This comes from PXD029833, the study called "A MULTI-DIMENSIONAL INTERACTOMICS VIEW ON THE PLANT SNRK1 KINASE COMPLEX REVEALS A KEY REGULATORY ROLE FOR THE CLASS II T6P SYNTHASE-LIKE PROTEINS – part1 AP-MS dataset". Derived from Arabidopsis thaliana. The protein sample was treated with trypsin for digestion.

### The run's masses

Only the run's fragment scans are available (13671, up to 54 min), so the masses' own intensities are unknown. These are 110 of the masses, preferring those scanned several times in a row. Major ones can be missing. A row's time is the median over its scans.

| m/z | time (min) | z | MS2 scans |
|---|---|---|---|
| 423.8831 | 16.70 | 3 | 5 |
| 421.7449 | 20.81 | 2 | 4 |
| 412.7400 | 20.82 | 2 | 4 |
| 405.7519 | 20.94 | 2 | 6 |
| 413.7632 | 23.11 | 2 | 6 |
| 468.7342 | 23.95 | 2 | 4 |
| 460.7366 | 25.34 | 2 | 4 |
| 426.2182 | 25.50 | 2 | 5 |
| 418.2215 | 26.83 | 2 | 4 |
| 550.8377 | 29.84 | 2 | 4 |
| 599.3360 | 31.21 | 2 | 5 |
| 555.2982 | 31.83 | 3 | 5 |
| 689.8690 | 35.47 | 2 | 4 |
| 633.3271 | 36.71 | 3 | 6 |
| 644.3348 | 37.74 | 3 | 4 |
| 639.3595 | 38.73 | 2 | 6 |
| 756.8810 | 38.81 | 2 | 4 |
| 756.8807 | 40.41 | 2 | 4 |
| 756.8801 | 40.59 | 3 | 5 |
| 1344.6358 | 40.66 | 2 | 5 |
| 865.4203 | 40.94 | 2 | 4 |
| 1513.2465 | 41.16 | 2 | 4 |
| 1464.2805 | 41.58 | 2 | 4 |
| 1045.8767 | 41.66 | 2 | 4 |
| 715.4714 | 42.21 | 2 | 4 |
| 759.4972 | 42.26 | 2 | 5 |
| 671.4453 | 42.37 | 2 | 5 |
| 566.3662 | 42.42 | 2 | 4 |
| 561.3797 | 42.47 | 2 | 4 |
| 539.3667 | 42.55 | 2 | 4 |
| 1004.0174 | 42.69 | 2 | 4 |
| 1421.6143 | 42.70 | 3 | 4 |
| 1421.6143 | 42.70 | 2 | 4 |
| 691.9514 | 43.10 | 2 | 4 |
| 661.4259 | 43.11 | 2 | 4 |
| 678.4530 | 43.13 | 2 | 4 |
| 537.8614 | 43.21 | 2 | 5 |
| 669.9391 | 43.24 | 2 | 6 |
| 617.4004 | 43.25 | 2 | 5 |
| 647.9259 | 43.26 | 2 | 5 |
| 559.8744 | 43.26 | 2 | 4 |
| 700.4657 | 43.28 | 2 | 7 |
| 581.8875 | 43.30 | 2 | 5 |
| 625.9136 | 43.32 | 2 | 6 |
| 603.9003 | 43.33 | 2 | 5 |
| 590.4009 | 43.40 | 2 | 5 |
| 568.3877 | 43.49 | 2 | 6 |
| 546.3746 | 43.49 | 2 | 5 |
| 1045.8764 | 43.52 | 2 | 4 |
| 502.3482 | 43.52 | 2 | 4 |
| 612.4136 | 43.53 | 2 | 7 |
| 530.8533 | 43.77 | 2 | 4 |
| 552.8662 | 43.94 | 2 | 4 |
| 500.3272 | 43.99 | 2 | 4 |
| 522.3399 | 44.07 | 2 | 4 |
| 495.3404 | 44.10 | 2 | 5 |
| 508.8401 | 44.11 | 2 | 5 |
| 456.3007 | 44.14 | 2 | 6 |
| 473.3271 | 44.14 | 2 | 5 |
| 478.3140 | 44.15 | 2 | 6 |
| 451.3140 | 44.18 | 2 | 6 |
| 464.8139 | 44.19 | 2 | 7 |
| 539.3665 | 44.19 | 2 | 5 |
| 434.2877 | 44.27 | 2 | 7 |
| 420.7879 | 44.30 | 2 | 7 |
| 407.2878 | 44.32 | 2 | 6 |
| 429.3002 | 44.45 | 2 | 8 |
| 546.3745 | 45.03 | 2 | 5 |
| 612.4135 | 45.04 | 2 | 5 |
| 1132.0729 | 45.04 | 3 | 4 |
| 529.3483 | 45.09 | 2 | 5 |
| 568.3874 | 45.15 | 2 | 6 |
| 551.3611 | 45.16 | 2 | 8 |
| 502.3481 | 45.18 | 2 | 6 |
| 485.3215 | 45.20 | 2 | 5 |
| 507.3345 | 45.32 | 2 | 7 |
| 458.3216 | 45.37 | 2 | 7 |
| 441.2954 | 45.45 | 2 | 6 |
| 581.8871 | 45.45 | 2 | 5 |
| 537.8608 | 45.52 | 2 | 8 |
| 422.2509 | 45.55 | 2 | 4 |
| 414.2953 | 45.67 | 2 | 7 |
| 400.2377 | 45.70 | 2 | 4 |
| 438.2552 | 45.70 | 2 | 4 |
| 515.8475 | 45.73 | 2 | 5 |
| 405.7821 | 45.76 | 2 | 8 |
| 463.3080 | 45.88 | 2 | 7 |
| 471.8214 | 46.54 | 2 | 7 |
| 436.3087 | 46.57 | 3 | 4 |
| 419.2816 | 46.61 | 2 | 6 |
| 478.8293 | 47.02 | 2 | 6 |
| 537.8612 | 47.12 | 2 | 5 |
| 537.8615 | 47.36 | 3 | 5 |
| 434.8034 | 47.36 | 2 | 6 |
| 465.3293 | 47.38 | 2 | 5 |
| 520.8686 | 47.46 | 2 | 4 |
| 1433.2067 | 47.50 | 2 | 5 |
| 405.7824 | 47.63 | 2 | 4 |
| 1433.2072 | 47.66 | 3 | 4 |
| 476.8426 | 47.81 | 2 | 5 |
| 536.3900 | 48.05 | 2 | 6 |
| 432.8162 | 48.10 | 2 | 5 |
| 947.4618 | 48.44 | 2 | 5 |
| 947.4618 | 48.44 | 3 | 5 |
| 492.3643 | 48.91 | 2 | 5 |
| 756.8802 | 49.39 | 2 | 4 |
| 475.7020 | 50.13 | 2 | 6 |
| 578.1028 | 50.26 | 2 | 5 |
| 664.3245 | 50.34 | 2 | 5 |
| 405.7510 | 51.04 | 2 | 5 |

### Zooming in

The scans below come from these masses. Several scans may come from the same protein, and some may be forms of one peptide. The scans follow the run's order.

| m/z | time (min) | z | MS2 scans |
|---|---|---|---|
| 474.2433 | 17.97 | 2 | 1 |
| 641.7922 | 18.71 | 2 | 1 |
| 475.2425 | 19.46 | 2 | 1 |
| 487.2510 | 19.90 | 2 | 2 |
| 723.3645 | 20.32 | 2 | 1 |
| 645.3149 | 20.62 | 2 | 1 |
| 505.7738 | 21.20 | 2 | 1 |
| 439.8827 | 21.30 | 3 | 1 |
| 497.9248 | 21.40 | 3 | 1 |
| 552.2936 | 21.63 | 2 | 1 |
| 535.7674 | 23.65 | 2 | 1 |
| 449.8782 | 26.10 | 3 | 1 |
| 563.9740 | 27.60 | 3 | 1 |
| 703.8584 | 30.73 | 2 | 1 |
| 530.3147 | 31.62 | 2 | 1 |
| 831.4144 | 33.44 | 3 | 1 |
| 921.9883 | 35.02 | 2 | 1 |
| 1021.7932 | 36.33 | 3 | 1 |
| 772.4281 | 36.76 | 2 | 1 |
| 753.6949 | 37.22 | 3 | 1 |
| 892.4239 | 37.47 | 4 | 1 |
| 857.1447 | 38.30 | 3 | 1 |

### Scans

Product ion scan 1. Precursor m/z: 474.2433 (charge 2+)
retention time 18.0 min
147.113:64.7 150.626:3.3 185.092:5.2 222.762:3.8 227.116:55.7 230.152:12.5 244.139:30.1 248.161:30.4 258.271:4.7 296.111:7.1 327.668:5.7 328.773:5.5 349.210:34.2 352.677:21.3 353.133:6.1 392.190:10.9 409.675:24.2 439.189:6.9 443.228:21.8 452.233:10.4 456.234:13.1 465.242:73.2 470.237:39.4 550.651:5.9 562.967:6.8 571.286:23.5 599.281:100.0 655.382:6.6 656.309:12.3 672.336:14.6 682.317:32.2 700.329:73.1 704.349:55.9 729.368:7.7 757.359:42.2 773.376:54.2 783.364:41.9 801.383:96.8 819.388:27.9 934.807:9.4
Annotated peaks: y1 147.113 | b2-NH3 227.116 | y2-H2O 230.152 | b2 244.139 | y2 248.161 | y3 349.210 | y6²⁺ 352.677 | b7-H2O²⁺ 392.190 | precursor-H2O²⁺ 465.242 | b4 470.237 | a5 571.286 | b5 599.281 | a6 672.336 | b6-H2O 682.317 | b6 700.329 | y6 704.349 | a7 773.376 | b7-H2O 783.364 | b7 801.383
Peptide: SRPEETTK
Est. probability: 98%
Other contenders: n/a

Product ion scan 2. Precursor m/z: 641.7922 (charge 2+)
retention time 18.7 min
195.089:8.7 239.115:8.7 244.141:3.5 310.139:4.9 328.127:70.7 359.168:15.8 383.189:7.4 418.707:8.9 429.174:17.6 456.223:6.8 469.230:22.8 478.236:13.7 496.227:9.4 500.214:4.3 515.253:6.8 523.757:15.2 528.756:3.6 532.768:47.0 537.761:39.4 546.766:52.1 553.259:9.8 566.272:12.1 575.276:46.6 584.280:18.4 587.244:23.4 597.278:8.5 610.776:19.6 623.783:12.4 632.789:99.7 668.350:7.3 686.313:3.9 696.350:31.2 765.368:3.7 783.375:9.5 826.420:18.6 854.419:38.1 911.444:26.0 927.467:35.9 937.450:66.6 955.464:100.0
Annotated peaks: internal-HG 195.089 | internal-HT 239.115 | b2 244.141 | y3 328.127 | b3 359.168 | b7-H2O²⁺ 383.189 | b8-H2O²⁺ 418.707 | y4 429.174 | b9-H2O²⁺ 469.230 | b9²⁺ 478.236 | b4 496.227 | y5 500.214 | b10-H2O²⁺ 537.761 | b10²⁺ 546.766 | b11-H2O²⁺ 566.272 | b11²⁺ 575.276 | y6 587.244 | b5 597.278 | precursor-H2O²⁺ 632.789 | a6 668.350 | y7 686.313 | b6 696.350 | b7-H2O 765.368 | b7 783.375 | a8 826.420 | b8 854.419 | a9 927.467 | b9-H2O 937.450 | b9 955.464
Peptide: SRDHTVSATHGD
Est. probability: 99%
Other contenders: n/a

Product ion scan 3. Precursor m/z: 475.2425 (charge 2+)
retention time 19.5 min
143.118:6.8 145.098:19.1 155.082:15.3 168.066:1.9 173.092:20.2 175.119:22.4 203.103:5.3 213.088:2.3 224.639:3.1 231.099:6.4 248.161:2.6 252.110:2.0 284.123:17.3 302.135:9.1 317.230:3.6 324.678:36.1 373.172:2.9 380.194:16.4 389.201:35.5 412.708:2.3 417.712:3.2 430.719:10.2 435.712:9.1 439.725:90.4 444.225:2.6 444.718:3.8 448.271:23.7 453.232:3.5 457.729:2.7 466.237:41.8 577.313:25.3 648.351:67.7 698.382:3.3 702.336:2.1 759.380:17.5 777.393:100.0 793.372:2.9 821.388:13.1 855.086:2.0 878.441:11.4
Annotated peaks: a2 145.098 | b2-H2O 155.082 | b2 173.092 | y1 175.119 | internal-TE-CO 203.103 | internal-TE-H2O 213.088 | internal-TE 231.099 | b3-H2O 284.123 | b3 302.135 | y2 317.230 | y5²⁺ 324.678 | b4 373.172 | y6-H2O²⁺ 380.194 | y6²⁺ 389.201 | y7-H2O²⁺ 430.719 | y7²⁺ 439.725 | y3 448.271 | precursor-H2O²⁺ 466.237 | y4 577.313 | y5 648.351 | y6-H2O 759.380 | y6 777.393 | y7 878.441
Peptide: ATEAEMK(+14.02)R
Est. probability: 90%
Other contenders: n/a

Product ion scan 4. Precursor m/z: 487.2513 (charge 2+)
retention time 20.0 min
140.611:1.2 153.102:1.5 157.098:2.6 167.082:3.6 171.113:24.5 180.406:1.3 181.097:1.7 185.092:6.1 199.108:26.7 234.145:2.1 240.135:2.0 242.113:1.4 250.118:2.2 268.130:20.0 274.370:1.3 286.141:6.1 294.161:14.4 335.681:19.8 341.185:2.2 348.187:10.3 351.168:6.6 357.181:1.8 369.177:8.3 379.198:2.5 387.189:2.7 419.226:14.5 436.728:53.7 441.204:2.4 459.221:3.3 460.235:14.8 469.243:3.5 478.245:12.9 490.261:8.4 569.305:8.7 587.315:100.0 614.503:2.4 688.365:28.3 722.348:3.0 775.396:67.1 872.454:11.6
Annotated peaks: internal-PS-CO 157.098 | internal-PS-H2O 167.082 | a2 171.113 | b2-H2O 181.097 | internal-PS 185.092 | b2 199.108 | y2 234.145 | internal-PAA 240.135 | b3-H2O 268.130 | b3 286.141 | y7²⁺ 294.161 | y8-H2O²⁺ 335.681 | internal-TPAA 341.185 | y4 348.187 | internal-STPA 357.181 | b4-H2O 369.177 | y9-H2O²⁺ 379.198 | b4 387.189 | y5 419.226 | y10²⁺ 436.728 | precursor-H2O²⁺ 478.245 | y6 490.261 | y7-H2O 569.305 | y7 587.315 | y8 688.365 | b9-H2O 722.348 | y9 775.396 | y10 872.454
Peptide: TPSTPAAGGSK
Est. probability: 99%
Other contenders: n/a

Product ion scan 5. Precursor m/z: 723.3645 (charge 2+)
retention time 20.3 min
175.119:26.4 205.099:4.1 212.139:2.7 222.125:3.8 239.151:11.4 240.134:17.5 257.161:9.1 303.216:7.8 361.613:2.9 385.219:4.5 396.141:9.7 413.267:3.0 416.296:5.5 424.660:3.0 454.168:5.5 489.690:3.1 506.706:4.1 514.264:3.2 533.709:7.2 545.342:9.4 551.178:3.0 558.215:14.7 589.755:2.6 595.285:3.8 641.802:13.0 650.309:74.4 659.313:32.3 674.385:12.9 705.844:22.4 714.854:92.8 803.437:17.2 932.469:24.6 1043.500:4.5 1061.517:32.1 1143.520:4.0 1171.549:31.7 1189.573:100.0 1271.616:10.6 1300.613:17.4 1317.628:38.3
Annotated peaks: y1 175.119 | b2-H2O 239.151 | b2-NH3 240.134 | b2 257.161 | y2 303.216 | b3 385.219 | y3 416.296 | b4 514.264 | y4 545.342 | y9²⁺ 595.285 | y10-H2O²⁺ 650.309 | y10²⁺ 659.313 | y5 674.385 | precursor-NH3²⁺ 714.854 | y6 803.437 | y7 932.469 | y8-H2O 1043.500 | y8 1061.517 | b9 1143.520 | y9-H2O 1171.549 | y9 1189.573 | b10 1271.616 | y10-NH3 1300.613 | y10 1317.628
Peptide: KQQEEEEELKR
Est. probability: 99%
Other contenders: n/a

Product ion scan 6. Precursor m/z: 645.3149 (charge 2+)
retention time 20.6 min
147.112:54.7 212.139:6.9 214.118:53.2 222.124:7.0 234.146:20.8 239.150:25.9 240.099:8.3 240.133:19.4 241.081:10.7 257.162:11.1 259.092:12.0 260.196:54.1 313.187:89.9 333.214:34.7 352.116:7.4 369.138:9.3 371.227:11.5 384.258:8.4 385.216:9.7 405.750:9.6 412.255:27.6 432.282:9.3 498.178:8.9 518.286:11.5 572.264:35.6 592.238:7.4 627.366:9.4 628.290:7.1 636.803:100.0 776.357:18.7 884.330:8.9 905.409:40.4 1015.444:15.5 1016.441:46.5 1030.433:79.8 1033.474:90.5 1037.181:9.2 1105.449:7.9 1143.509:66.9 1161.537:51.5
Relative to scan 5, the neutral mass is about 156.10 Da lighter. The peaks in common include that scan's b2, b3 and b9. Moved by the same mass: scan 5's y2 to 147.112 (y1 here), y3 to 260.196 (y2 here), y5 to 518.286 (y4 here), y7 to 776.357 (y6 here), y8 to 905.409 (y7 here).
Annotated peaks: y1 147.112 | b2-H2O 239.150 | b2-NH3 240.133 | internal-EE-H2O 241.081 | b2 257.162 | internal-EE 259.092 | y2 260.196 | y3-H2O 371.227 | b3 385.216 | y4 518.286 | b9²⁺ 572.264 | precursor-NH3²⁺ 636.803 | y6 776.357 | y7 905.409 | y8-H2O 1015.444 | y8-NH3 1016.441 | b8 1030.433 | y8 1033.474 | b9 1143.509 | y9 1161.537
Peptide: KQQEEEEELK
Est. probability: 99%
Other contenders: n/a

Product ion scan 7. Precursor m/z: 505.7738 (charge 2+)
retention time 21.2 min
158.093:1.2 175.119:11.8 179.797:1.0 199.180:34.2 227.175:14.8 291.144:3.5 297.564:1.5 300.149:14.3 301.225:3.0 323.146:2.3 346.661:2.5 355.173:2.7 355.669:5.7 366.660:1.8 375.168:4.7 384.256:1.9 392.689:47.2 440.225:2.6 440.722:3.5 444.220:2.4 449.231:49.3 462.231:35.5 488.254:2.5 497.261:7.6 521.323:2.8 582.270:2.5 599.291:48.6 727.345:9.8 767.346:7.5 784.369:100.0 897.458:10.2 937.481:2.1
Annotated peaks: y1-NH3 158.093 | y1 175.119 | a2 199.180 | b2 227.175 | y5-H2O²⁺ 291.144 | y5²⁺ 300.149 | internal-GQH 323.146 | y6-H2O²⁺ 355.173 | y6-NH3²⁺ 355.669 | y7²⁺ 392.689 | y8-H2O²⁺ 440.225 | y8-NH3²⁺ 440.722 | y4-H2O 444.220 | y8²⁺ 449.231 | y4 462.231 | precursor-NH3²⁺ 497.261 | y5 599.291 | y6 727.345 | y7-NH3 767.346 | y7 784.369 | y8 897.458
Peptide: LLGQHSAER
Est. probability: 99%
Other contenders: n/a

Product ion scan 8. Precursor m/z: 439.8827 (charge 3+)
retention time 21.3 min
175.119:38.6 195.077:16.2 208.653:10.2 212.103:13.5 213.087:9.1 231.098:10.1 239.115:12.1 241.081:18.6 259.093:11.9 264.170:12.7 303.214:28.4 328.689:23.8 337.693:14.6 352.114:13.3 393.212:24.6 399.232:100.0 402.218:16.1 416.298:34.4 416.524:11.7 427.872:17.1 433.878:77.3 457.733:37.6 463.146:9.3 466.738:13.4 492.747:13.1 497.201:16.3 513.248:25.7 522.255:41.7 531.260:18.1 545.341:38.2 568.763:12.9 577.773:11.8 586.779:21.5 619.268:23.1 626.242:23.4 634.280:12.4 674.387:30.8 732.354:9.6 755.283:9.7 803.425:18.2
Relative to scan 5, this peptide measures about 128.09 Da lighter. The peaks in common include scan 5's y1, y2, y3, y4, y5 and y6.
Annotated peaks: y1 175.119 | y3²⁺ 208.653 | internal-EE-CO 231.098 | b2-H2O 239.115 | internal-EE-H2O 241.081 | internal-EE 259.093 | y4-H2O²⁺ 264.170 | y2 303.214 | y5-H2O²⁺ 328.689 | y5²⁺ 337.693 | y6-H2O²⁺ 393.212 | y6²⁺ 402.218 | y3 416.298 | precursor-H2O³⁺ 433.878 | y7-H2O²⁺ 457.733 | y7²⁺ 466.738 | b4-H2O 497.201 | y8-H2O²⁺ 522.255 | y8²⁺ 531.260 | y4 545.341 | y9-NH3²⁺ 586.779 | b5-H2O 626.242 | y5 674.387 | b6-H2O 755.283 | y6 803.425
Peptide: QQEEEEELKR
Est. probability: 99%
Other contenders: n/a

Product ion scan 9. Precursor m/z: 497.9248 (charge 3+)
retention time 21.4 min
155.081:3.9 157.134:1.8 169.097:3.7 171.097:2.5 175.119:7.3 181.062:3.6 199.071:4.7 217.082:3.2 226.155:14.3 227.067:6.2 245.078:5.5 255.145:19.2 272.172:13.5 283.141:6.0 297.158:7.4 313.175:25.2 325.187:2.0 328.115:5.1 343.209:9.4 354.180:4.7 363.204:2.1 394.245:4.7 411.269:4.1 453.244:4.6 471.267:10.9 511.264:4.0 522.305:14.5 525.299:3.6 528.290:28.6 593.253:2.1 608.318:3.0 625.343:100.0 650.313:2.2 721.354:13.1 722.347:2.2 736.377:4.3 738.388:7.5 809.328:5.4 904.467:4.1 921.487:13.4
Annotated peaks: internal-PG 155.081 | internal-PA 169.097 | y1 175.119 | a2 217.082 | internal-PK 226.155 | b2-H2O 227.067 | b2 245.078 | y2-NH3 255.145 | y2 272.172 | internal-QPG 283.141 | internal-PAQ 297.158 | y6²⁺ 313.175 | b3-H2O 328.115 | y3 343.209 | internal-AQPG 354.180 | internal-PKPA 394.245 | y4 471.267 | y5-NH3 511.264 | internal-PKPAQ 522.305 | y10²⁺ 525.299 | y5 528.290 | y6-NH3 608.318 | y6 625.343 | b6-H2O 650.313 | b7-H2O 721.354 | y7-NH3 736.377 | y9-NH3 904.467 | y9 921.487
Peptide: EDTPKPAQPGQAPR
Est. probability: 99%
Other contenders: n/a

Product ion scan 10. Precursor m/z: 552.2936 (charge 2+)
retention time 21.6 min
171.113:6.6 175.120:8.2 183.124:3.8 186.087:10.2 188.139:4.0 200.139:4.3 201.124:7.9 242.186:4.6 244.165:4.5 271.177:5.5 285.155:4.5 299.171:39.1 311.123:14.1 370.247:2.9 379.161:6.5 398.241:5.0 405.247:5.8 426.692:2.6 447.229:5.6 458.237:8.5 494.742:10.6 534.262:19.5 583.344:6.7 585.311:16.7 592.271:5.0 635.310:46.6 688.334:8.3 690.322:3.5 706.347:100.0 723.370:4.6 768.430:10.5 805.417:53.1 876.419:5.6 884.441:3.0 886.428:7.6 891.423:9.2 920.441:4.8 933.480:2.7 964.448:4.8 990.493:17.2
Annotated peaks: b2 171.113 | y1 175.120 | internal-GQ 186.087 | a3 271.177 | internal-GQV 285.155 | b3 299.171 | a4 370.247 | b4 398.241 | y4 447.229 | y9-H2O²⁺ 458.237 | y5 534.262 | y6 635.310 | y7-H2O 688.334 | y7 706.347 | y8 805.417 | y9 933.480 | y10 990.493
Peptide: LGQVATSNASR
Est. probability: 99%
Other contenders: n/a

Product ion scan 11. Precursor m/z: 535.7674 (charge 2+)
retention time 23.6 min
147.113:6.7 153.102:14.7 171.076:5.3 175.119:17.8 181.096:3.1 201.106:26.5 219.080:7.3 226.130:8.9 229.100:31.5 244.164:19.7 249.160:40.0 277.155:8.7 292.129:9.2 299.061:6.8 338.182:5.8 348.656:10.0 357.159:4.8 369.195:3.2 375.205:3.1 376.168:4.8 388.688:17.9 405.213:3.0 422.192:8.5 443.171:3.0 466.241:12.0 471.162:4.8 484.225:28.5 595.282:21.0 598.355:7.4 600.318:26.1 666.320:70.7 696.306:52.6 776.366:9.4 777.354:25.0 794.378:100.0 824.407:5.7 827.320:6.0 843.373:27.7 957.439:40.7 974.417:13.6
Annotated peaks: y1 175.119 | a2 249.160 | b2 277.155 | internal-YQ 292.129 | y2 338.182 | y6-H2O²⁺ 388.688 | b3 405.213 | y3 466.241 | y4 595.282 | y5 666.320 | y6-H2O 776.366 | y6-NH3 777.354 | y6 794.378 | y7 957.439
Peptide: IYQAEQYR
Est. probability: 99%
Other contenders: n/a

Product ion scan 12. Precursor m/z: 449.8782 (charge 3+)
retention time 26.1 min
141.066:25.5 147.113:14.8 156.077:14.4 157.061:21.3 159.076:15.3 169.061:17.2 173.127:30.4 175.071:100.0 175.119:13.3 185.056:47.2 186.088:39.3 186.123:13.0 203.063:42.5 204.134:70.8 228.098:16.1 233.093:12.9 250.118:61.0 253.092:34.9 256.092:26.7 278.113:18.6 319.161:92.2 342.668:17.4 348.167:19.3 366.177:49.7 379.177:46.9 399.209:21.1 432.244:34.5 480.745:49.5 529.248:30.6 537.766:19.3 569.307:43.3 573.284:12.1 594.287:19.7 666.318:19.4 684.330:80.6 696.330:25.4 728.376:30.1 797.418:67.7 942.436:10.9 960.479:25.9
Annotated peaks: internal-SA-H2O 141.066 | y1 147.113 | internal-SA 159.076 | a2 175.071 | b2-H2O 185.056 | internal-AN 186.088 | y2-H2O 186.123 | b2 203.063 | y2 204.134 | internal-NY-CO 250.118 | internal-DH 253.092 | b3-H2O 256.092 | internal-NY 278.113 | y3 319.161 | y6²⁺ 342.668 | internal-LDH 366.177 | y7²⁺ 399.209 | y4 432.244 | y8²⁺ 480.745 | y9-NH3²⁺ 529.248 | y9²⁺ 537.766 | y5 569.307 | y10²⁺ 573.284 | y6-H2O 666.318 | y6 684.330 | y7 797.418 | y8 960.479
Peptide: DSANYLDHIN(+0.98)GK
Est. probability: 99%
Other contenders: n/a

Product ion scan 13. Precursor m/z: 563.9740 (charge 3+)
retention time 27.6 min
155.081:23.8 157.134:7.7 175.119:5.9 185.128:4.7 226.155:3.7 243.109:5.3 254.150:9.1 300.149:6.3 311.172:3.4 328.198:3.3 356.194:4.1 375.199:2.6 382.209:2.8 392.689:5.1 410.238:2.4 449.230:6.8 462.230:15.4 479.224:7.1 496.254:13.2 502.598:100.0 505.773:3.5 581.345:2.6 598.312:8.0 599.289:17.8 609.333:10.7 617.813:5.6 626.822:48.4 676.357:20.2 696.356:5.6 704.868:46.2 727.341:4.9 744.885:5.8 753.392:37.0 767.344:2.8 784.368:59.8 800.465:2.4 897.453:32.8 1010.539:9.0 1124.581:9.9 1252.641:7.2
Relative to scan 7, the neutral mass is about 679.37 Da heavier. Shared peaks include scan 7's y4, y5, y5²⁺, y6, y7, y7²⁺, y8 and y8²⁺.
Annotated peaks: internal-PG 155.081 | a2 157.134 | y1 175.119 | b2 185.128 | internal-GAN 243.109 | internal-PGV 254.150 | y5²⁺ 300.149 | internal-PGVG 311.172 | internal-GANL 356.194 | y3 375.199 | internal-PGVGA 382.209 | y7²⁺ 392.689 | y8²⁺ 449.230 | y4 462.230 | internal-PGVGAN 496.254 | y15³⁺ 502.598 | y9²⁺ 505.773 | y11²⁺ 598.312 | y5 599.289 | y12-H2O²⁺ 617.813 | y12²⁺ 626.822 | y13²⁺ 676.357 | y14-NH3²⁺ 696.356 | y14²⁺ 704.868 | y6 727.341 | y15-NH3²⁺ 744.885 | y15²⁺ 753.392 | y7-NH3 767.344 | y7 784.368 | y8 897.453 | y9 1010.539 | y10 1124.581 | y12 1252.641
Peptide: IAPGVGANLLGQHSAER
Est. probability: 99%
Other contenders: n/a

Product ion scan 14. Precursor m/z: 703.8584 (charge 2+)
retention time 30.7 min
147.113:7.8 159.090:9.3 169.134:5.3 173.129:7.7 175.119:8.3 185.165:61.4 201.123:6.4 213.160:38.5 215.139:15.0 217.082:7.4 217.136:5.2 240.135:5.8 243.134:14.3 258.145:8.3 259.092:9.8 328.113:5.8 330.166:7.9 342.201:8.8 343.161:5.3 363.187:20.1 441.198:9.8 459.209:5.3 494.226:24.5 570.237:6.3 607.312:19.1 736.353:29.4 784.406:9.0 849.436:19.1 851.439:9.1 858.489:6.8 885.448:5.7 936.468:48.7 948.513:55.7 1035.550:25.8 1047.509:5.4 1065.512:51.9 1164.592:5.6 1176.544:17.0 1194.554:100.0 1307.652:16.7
Annotated peaks: y1 147.113 | internal-SL-CO 173.129 | a2 185.165 | internal-SL 201.123 | b2 213.160 | internal-LE-CO 215.139 | internal-ES 217.082 | internal-LE 243.134 | y2-H2O 258.145 | internal-EE 259.092 | internal-ESL 330.166 | b3 342.201 | y3 363.187 | internal-LEES 459.209 | y4 494.226 | y5 607.312 | y6 736.353 | y7 849.436 | y8 936.468 | y9-H2O 1047.509 | y9 1065.512 | y10-H2O 1176.544 | y10 1194.554
Peptide: VLEESLEIMSEK
Est. probability: 99%
Other contenders: n/a

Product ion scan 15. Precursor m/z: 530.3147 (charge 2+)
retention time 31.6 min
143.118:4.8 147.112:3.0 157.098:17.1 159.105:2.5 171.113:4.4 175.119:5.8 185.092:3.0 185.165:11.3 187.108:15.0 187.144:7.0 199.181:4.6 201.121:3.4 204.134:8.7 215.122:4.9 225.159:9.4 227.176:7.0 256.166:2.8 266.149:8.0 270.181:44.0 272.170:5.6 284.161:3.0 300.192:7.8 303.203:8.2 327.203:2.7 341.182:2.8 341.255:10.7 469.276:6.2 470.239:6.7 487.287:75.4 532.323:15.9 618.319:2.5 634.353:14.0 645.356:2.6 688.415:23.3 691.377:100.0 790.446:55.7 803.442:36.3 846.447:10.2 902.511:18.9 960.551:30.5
Annotated peaks: internal-GL-CO 143.118 | y1 147.112 | b2 157.098 | internal-GL 171.113 | internal-PS 185.092 | y2-NH3 187.108 | y2 204.134 | internal-PSV-H2O 266.149 | b3 270.181 | internal-PSV 284.161 | y3 303.203 | internal-GLVG 327.203 | internal-PSVG 341.182 | y5-H2O 469.276 | y5 487.287 | y6 634.353 | y7 691.377 | y8 790.446 | y10 960.551
Peptide: VGLVGFPSVGK
Est. probability: 99%
Other contenders: n/a

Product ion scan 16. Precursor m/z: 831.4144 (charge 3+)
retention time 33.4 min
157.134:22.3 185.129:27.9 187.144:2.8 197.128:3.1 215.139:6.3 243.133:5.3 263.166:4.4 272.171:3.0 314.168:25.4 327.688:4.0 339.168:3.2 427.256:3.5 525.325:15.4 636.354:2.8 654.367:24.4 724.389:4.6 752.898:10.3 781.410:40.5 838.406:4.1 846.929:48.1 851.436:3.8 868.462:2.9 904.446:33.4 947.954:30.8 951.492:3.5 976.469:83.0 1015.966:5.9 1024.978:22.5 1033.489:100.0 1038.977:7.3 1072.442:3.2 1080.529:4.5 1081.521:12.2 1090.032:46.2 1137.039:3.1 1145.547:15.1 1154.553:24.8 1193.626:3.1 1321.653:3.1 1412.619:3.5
Annotated peaks: a2 157.134 | b2 185.129 | internal-LE-CO 215.139 | internal-LE 243.133 | y4²⁺ 263.166 | y2 272.171 | b3 314.168 | y5²⁺ 327.688 | b4 427.256 | y4 525.325 | y5-H2O 636.354 | y5 654.367 | y12²⁺ 724.389 | y13²⁺ 752.898 | y14²⁺ 781.410 | y15²⁺ 846.929 | y7-NH3 851.436 | y7 868.462 | y16²⁺ 904.446 | y17²⁺ 947.954 | y18²⁺ 976.469 | y19-NH3²⁺ 1024.978 | y19²⁺ 1033.489 | y20-NH3²⁺ 1081.521 | y20²⁺ 1090.032 | y21-H2O²⁺ 1145.547 | y21²⁺ 1154.553 | b14 1412.619
Peptide: ALELNGSDMGGGFYLVVDEPRPR
Est. probability: 99%
Other contenders: n/a

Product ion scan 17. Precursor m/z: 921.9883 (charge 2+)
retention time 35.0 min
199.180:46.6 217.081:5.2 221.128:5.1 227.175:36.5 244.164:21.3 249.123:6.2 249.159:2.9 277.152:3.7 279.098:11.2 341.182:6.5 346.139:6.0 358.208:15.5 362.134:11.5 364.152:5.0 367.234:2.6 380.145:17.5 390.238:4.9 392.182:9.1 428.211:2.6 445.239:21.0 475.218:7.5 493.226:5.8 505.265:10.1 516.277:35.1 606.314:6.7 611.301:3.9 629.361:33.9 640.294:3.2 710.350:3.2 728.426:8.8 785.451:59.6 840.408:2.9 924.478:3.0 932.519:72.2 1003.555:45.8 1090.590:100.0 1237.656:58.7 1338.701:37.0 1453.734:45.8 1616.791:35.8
Annotated peaks: a2 199.180 | internal-DT 217.081 | internal-TF-CO 221.128 | b2 227.175 | y2 244.164 | internal-TF 249.123 | internal-LY-CO 249.159 | internal-LY 277.152 | internal-YD 279.098 | y3-NH3 341.182 | internal-DTF-H2O 346.139 | y3 358.208 | internal-YDT-H2O 362.134 | internal-DTF 364.152 | internal-YDT 380.145 | b3 390.238 | internal-LYD 392.182 | y4-NH3 428.211 | y4 445.239 | internal-LYDT 493.226 | b4 505.265 | y5 516.277 | b5 606.314 | y6 629.361 | y7 728.426 | y8 785.451 | b7 840.408 | y9 932.519 | y10 1003.555 | y11 1090.590 | y12 1237.656 | y13 1338.701 | y14 1453.734 | y15 1616.791
Peptide: LLYDTFSAFGVIASNPK
Est. probability: 99%
Other contenders: n/a

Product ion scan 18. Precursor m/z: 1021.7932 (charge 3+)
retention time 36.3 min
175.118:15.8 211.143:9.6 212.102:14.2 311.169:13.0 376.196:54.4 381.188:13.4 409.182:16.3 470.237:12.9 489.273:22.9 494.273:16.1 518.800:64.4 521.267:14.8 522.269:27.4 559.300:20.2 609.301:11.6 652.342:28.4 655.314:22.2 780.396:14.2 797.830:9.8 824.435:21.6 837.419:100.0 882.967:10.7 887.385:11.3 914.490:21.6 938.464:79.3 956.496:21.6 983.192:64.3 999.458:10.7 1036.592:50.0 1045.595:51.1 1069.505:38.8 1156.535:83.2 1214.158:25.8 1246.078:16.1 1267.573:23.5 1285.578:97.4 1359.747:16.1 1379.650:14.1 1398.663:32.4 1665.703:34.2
Annotated peaks: y1 175.118 | y3 376.196 | a4 381.188 | b4 409.182 | y4 489.273 | a5 494.273 | b5 522.269 | b6 609.301 | y5 652.342 | y6 780.396 | y7 837.419 | b8 887.385 | y8 938.464 | y9 1069.505 | y10 1156.535 | y11-H2O 1267.573 | y11 1285.578 | y12 1398.663 | b16 1665.703
Peptide: GFGFISYDSFEASDAAIESMTGQYLSNR
Est. probability: 99%
Other contenders: n/a

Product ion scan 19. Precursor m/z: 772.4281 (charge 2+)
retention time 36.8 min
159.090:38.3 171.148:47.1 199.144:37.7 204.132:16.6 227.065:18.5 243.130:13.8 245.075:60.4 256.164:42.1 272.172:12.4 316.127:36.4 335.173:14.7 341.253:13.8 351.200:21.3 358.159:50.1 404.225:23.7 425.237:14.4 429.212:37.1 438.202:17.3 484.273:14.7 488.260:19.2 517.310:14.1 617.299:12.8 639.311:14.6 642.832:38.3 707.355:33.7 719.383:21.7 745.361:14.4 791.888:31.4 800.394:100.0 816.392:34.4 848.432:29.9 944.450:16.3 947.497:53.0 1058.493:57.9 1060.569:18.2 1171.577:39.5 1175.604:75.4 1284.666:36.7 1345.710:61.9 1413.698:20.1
Annotated peaks: imm(W) 159.090 | a2 171.148 | b2 199.144 | b3 256.164 | y3 404.225 | b5 484.273 | y4 517.310 | y6 719.383 | y7 848.432 | y8 947.497 | y9 1060.569 | y10 1175.604 | y12 1345.710
Peptide: VVGIDIVEMALWAK
Est. probability: 99%
Other contenders: n/a

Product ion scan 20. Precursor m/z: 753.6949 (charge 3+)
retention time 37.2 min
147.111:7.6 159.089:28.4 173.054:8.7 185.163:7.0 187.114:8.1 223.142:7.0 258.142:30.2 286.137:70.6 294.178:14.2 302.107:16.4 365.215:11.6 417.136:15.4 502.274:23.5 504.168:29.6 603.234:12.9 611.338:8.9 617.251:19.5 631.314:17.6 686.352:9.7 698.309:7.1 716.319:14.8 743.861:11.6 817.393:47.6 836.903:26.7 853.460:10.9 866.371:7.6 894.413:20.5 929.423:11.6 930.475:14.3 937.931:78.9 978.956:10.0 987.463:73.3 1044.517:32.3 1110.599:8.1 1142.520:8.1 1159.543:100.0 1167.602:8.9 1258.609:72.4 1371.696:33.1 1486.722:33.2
Annotated peaks: y1 147.111 | imm(W) 159.089 | b2 173.054 | a3 258.142 | b3 286.137 | y2 294.178 | y3 365.215 | internal-DWD 417.136 | y4 502.274 | internal-SDWD 504.168 | y5 631.314 | y11²⁺ 686.352 | y12²⁺ 743.861 | y6 817.393 | y13²⁺ 836.903 | y14²⁺ 894.413 | y15-NH3²⁺ 929.423 | y7 930.475 | y15²⁺ 937.931 | y16-NH3²⁺ 978.956 | y16²⁺ 987.463 | y8 1044.517 | y9-NH3 1142.520 | y9 1159.543 | y10 1258.609 | y11 1371.696 | y12 1486.722
Peptide: DGIVSDWDLVDNIWEHAFK
Est. probability: 99%
Other contenders: n/a

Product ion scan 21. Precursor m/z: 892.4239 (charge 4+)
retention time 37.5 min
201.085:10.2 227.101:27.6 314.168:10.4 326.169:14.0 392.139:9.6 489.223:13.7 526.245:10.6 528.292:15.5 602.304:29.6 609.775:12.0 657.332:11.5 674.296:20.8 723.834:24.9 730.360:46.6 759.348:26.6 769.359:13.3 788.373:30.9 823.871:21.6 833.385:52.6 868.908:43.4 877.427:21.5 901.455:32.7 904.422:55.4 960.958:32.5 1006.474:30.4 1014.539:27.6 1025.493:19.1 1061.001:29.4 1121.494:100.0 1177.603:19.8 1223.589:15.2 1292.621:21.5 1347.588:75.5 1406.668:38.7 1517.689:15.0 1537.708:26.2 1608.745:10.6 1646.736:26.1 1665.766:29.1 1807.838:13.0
Annotated peaks: internal-AE 201.085 | internal-PE 227.101 | internal-AEI 314.168 | internal-PEV 326.169 | internal-FED 392.139 | b4 489.223 | internal-PEVAE 526.245 | y4 528.292 | b5 602.304 | b10²⁺ 609.775 | y5 657.332 | b11²⁺ 674.296 | b12²⁺ 723.834 | b6 730.360 | b13²⁺ 759.348 | y12²⁺ 769.359 | y6 788.373 | b14²⁺ 823.871 | y14²⁺ 833.385 | y15²⁺ 868.908 | b7 877.427 | y7 901.455 | y16²⁺ 904.422 | y17²⁺ 960.958 | b8 1006.474 | y8 1014.539 | y18²⁺ 1025.493 | y19²⁺ 1061.001 | b9 1121.494 | y9 1177.603 | y22²⁺ 1223.589 | y10 1292.621 | b11 1347.588 | y11 1406.668 | b13 1517.689 | y12 1537.708 | y13 1608.745 | b14 1646.736 | y14 1665.766 | y16 1807.838
Peptide: HFGFIQFEDPEVAEIAAGAMNDYLLMEHMLK
Est. probability: 99%
Other contenders: n/a

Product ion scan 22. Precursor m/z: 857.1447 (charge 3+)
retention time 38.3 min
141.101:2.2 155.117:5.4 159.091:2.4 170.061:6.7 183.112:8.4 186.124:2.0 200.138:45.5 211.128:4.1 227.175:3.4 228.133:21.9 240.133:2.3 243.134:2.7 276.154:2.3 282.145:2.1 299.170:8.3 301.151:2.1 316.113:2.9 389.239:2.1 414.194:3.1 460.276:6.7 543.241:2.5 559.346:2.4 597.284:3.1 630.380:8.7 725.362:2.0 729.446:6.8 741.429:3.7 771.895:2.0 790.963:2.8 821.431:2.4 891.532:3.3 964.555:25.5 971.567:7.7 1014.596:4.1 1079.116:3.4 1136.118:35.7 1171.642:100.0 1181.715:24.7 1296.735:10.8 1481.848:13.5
Annotated peaks: internal-GK 186.124 | a2 200.138 | internal-LI 227.175 | b2 228.133 | internal-IE 243.134 | y2 276.154 | b3-NH3 282.145 | b3 299.170 | internal-GKD 301.151 | internal-ADE 316.113 | y3 389.239 | b4 414.194 | y4 460.276 | b5 543.241 | y5 559.346 | y6 630.380 | y7 729.446 | y14²⁺ 741.429 | y15²⁺ 790.963 | y18²⁺ 964.555 | y9 971.567 | y21²⁺ 1136.118 | y22²⁺ 1171.642 | y11 1181.715 | y12 1296.735 | y14 1481.848
Peptide: NLADEVFSIVGKDPLIEVAVALEK
Est. probability: 99%
Other contenders: n/a

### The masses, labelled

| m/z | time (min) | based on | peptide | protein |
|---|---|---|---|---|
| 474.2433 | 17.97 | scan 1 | SRPEETTK | DRT111 |
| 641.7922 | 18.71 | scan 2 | SRDHTVSATHGD | EIF4A1 (or a close relative) |
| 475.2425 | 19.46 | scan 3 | ATEAEMK(+14.02)R | DRT111 |
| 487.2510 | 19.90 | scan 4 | TPSTPAAGGSK | NUCL1 |
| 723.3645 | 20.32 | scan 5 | KQQEEEEELKR | U1-type domain-containing protein (A0A384LKV1) |
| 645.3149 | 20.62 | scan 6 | KQQEEEEELK | U1-type domain-containing protein (A0A384LKV1) |
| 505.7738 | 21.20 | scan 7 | LLGQHSAER | Splicing factor 3B subunit 4 (Q8LAF1) |
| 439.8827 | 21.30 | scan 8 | QQEEEEELKR | U1-type domain-containing protein (A0A384LKV1) |
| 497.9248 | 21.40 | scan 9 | EDTPKPAQPGQAPR | RPS26C |
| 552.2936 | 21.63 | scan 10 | LGQVATSNASR | CSY3 |
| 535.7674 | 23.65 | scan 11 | IYQAEQYR | SMP2 |
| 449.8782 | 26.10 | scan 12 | DSANYLDHIN(+0.98)GK | U1-type domain-containing protein (A0A384LKV1) |
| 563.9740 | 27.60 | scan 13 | IAPGVGANLLGQHSAER | Splicing factor 3B subunit 4 (Q8LAF1) |
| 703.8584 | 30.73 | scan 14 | VLEESLEIMSEK | SGS3 |
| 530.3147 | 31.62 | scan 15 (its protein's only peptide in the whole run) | VGLVGFPSVGK | DRG3 (rests on one peptide) |
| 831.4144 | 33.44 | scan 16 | ALELNGSDMGGGFYLVVDEPRPR | NUCL1 |
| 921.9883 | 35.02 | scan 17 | LLYDTFSAFGVIASNPK | Splicing factor 3B subunit 4 (Q8LAF1) |
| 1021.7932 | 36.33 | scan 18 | GFGFISYDSFEASDAAIESMTGQYLSNR | Splicing factor 3B subunit 4 (Q8LAF1) |
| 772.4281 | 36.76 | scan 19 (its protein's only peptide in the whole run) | VVGIDIVEMALWAK | SEC3A (or a close relative) (rests on one peptide) |
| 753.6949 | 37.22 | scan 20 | DGIVSDWDLVDNIWEHAFK | ARP4 |
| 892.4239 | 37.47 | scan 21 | HFGFIQFEDPEVAEIAAGAMNDYLLMEHMLK | AT5g04600/T32M21_200 (Q9LZ65) |
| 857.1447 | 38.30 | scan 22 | NLADEVFSIVGKDPLIEVAVALEK | CSY3 |

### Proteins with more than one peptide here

- Scans 1 and 3: 2 peptides of DNA-damage-repair/toleration protein 111 (DRT111, P42698). These scans cover residues 121-128 and 340-347 of its 387 residues.
- Scans 4 and 16: 2 peptides of Nucleolin 1 (NUCL1, Q9FVQ1). These scans cover residues 287-297 and 460-482 of its 557 residues.
- Scans 5, 6, 8 and 12: 4 peptides of U1-type domain-containing protein (At3g05760, A0A384LKV1). These scans cover residues 94-105 and 152-162 of its 202 residues.
- Scans 7, 13, 17 and 18: 4 peptides of Splicing factor 3B subunit 4 (Q8LAF1). These scans cover residues 5-21, 127-143 and 155-182 of its 363 residues.
- Scans 10 and 22: 2 peptides of Citrate synthase 3, peroxisomal (CSY3, Q9SJH7). These scans cover residues 373-396 and 491-501 of its 509 residues.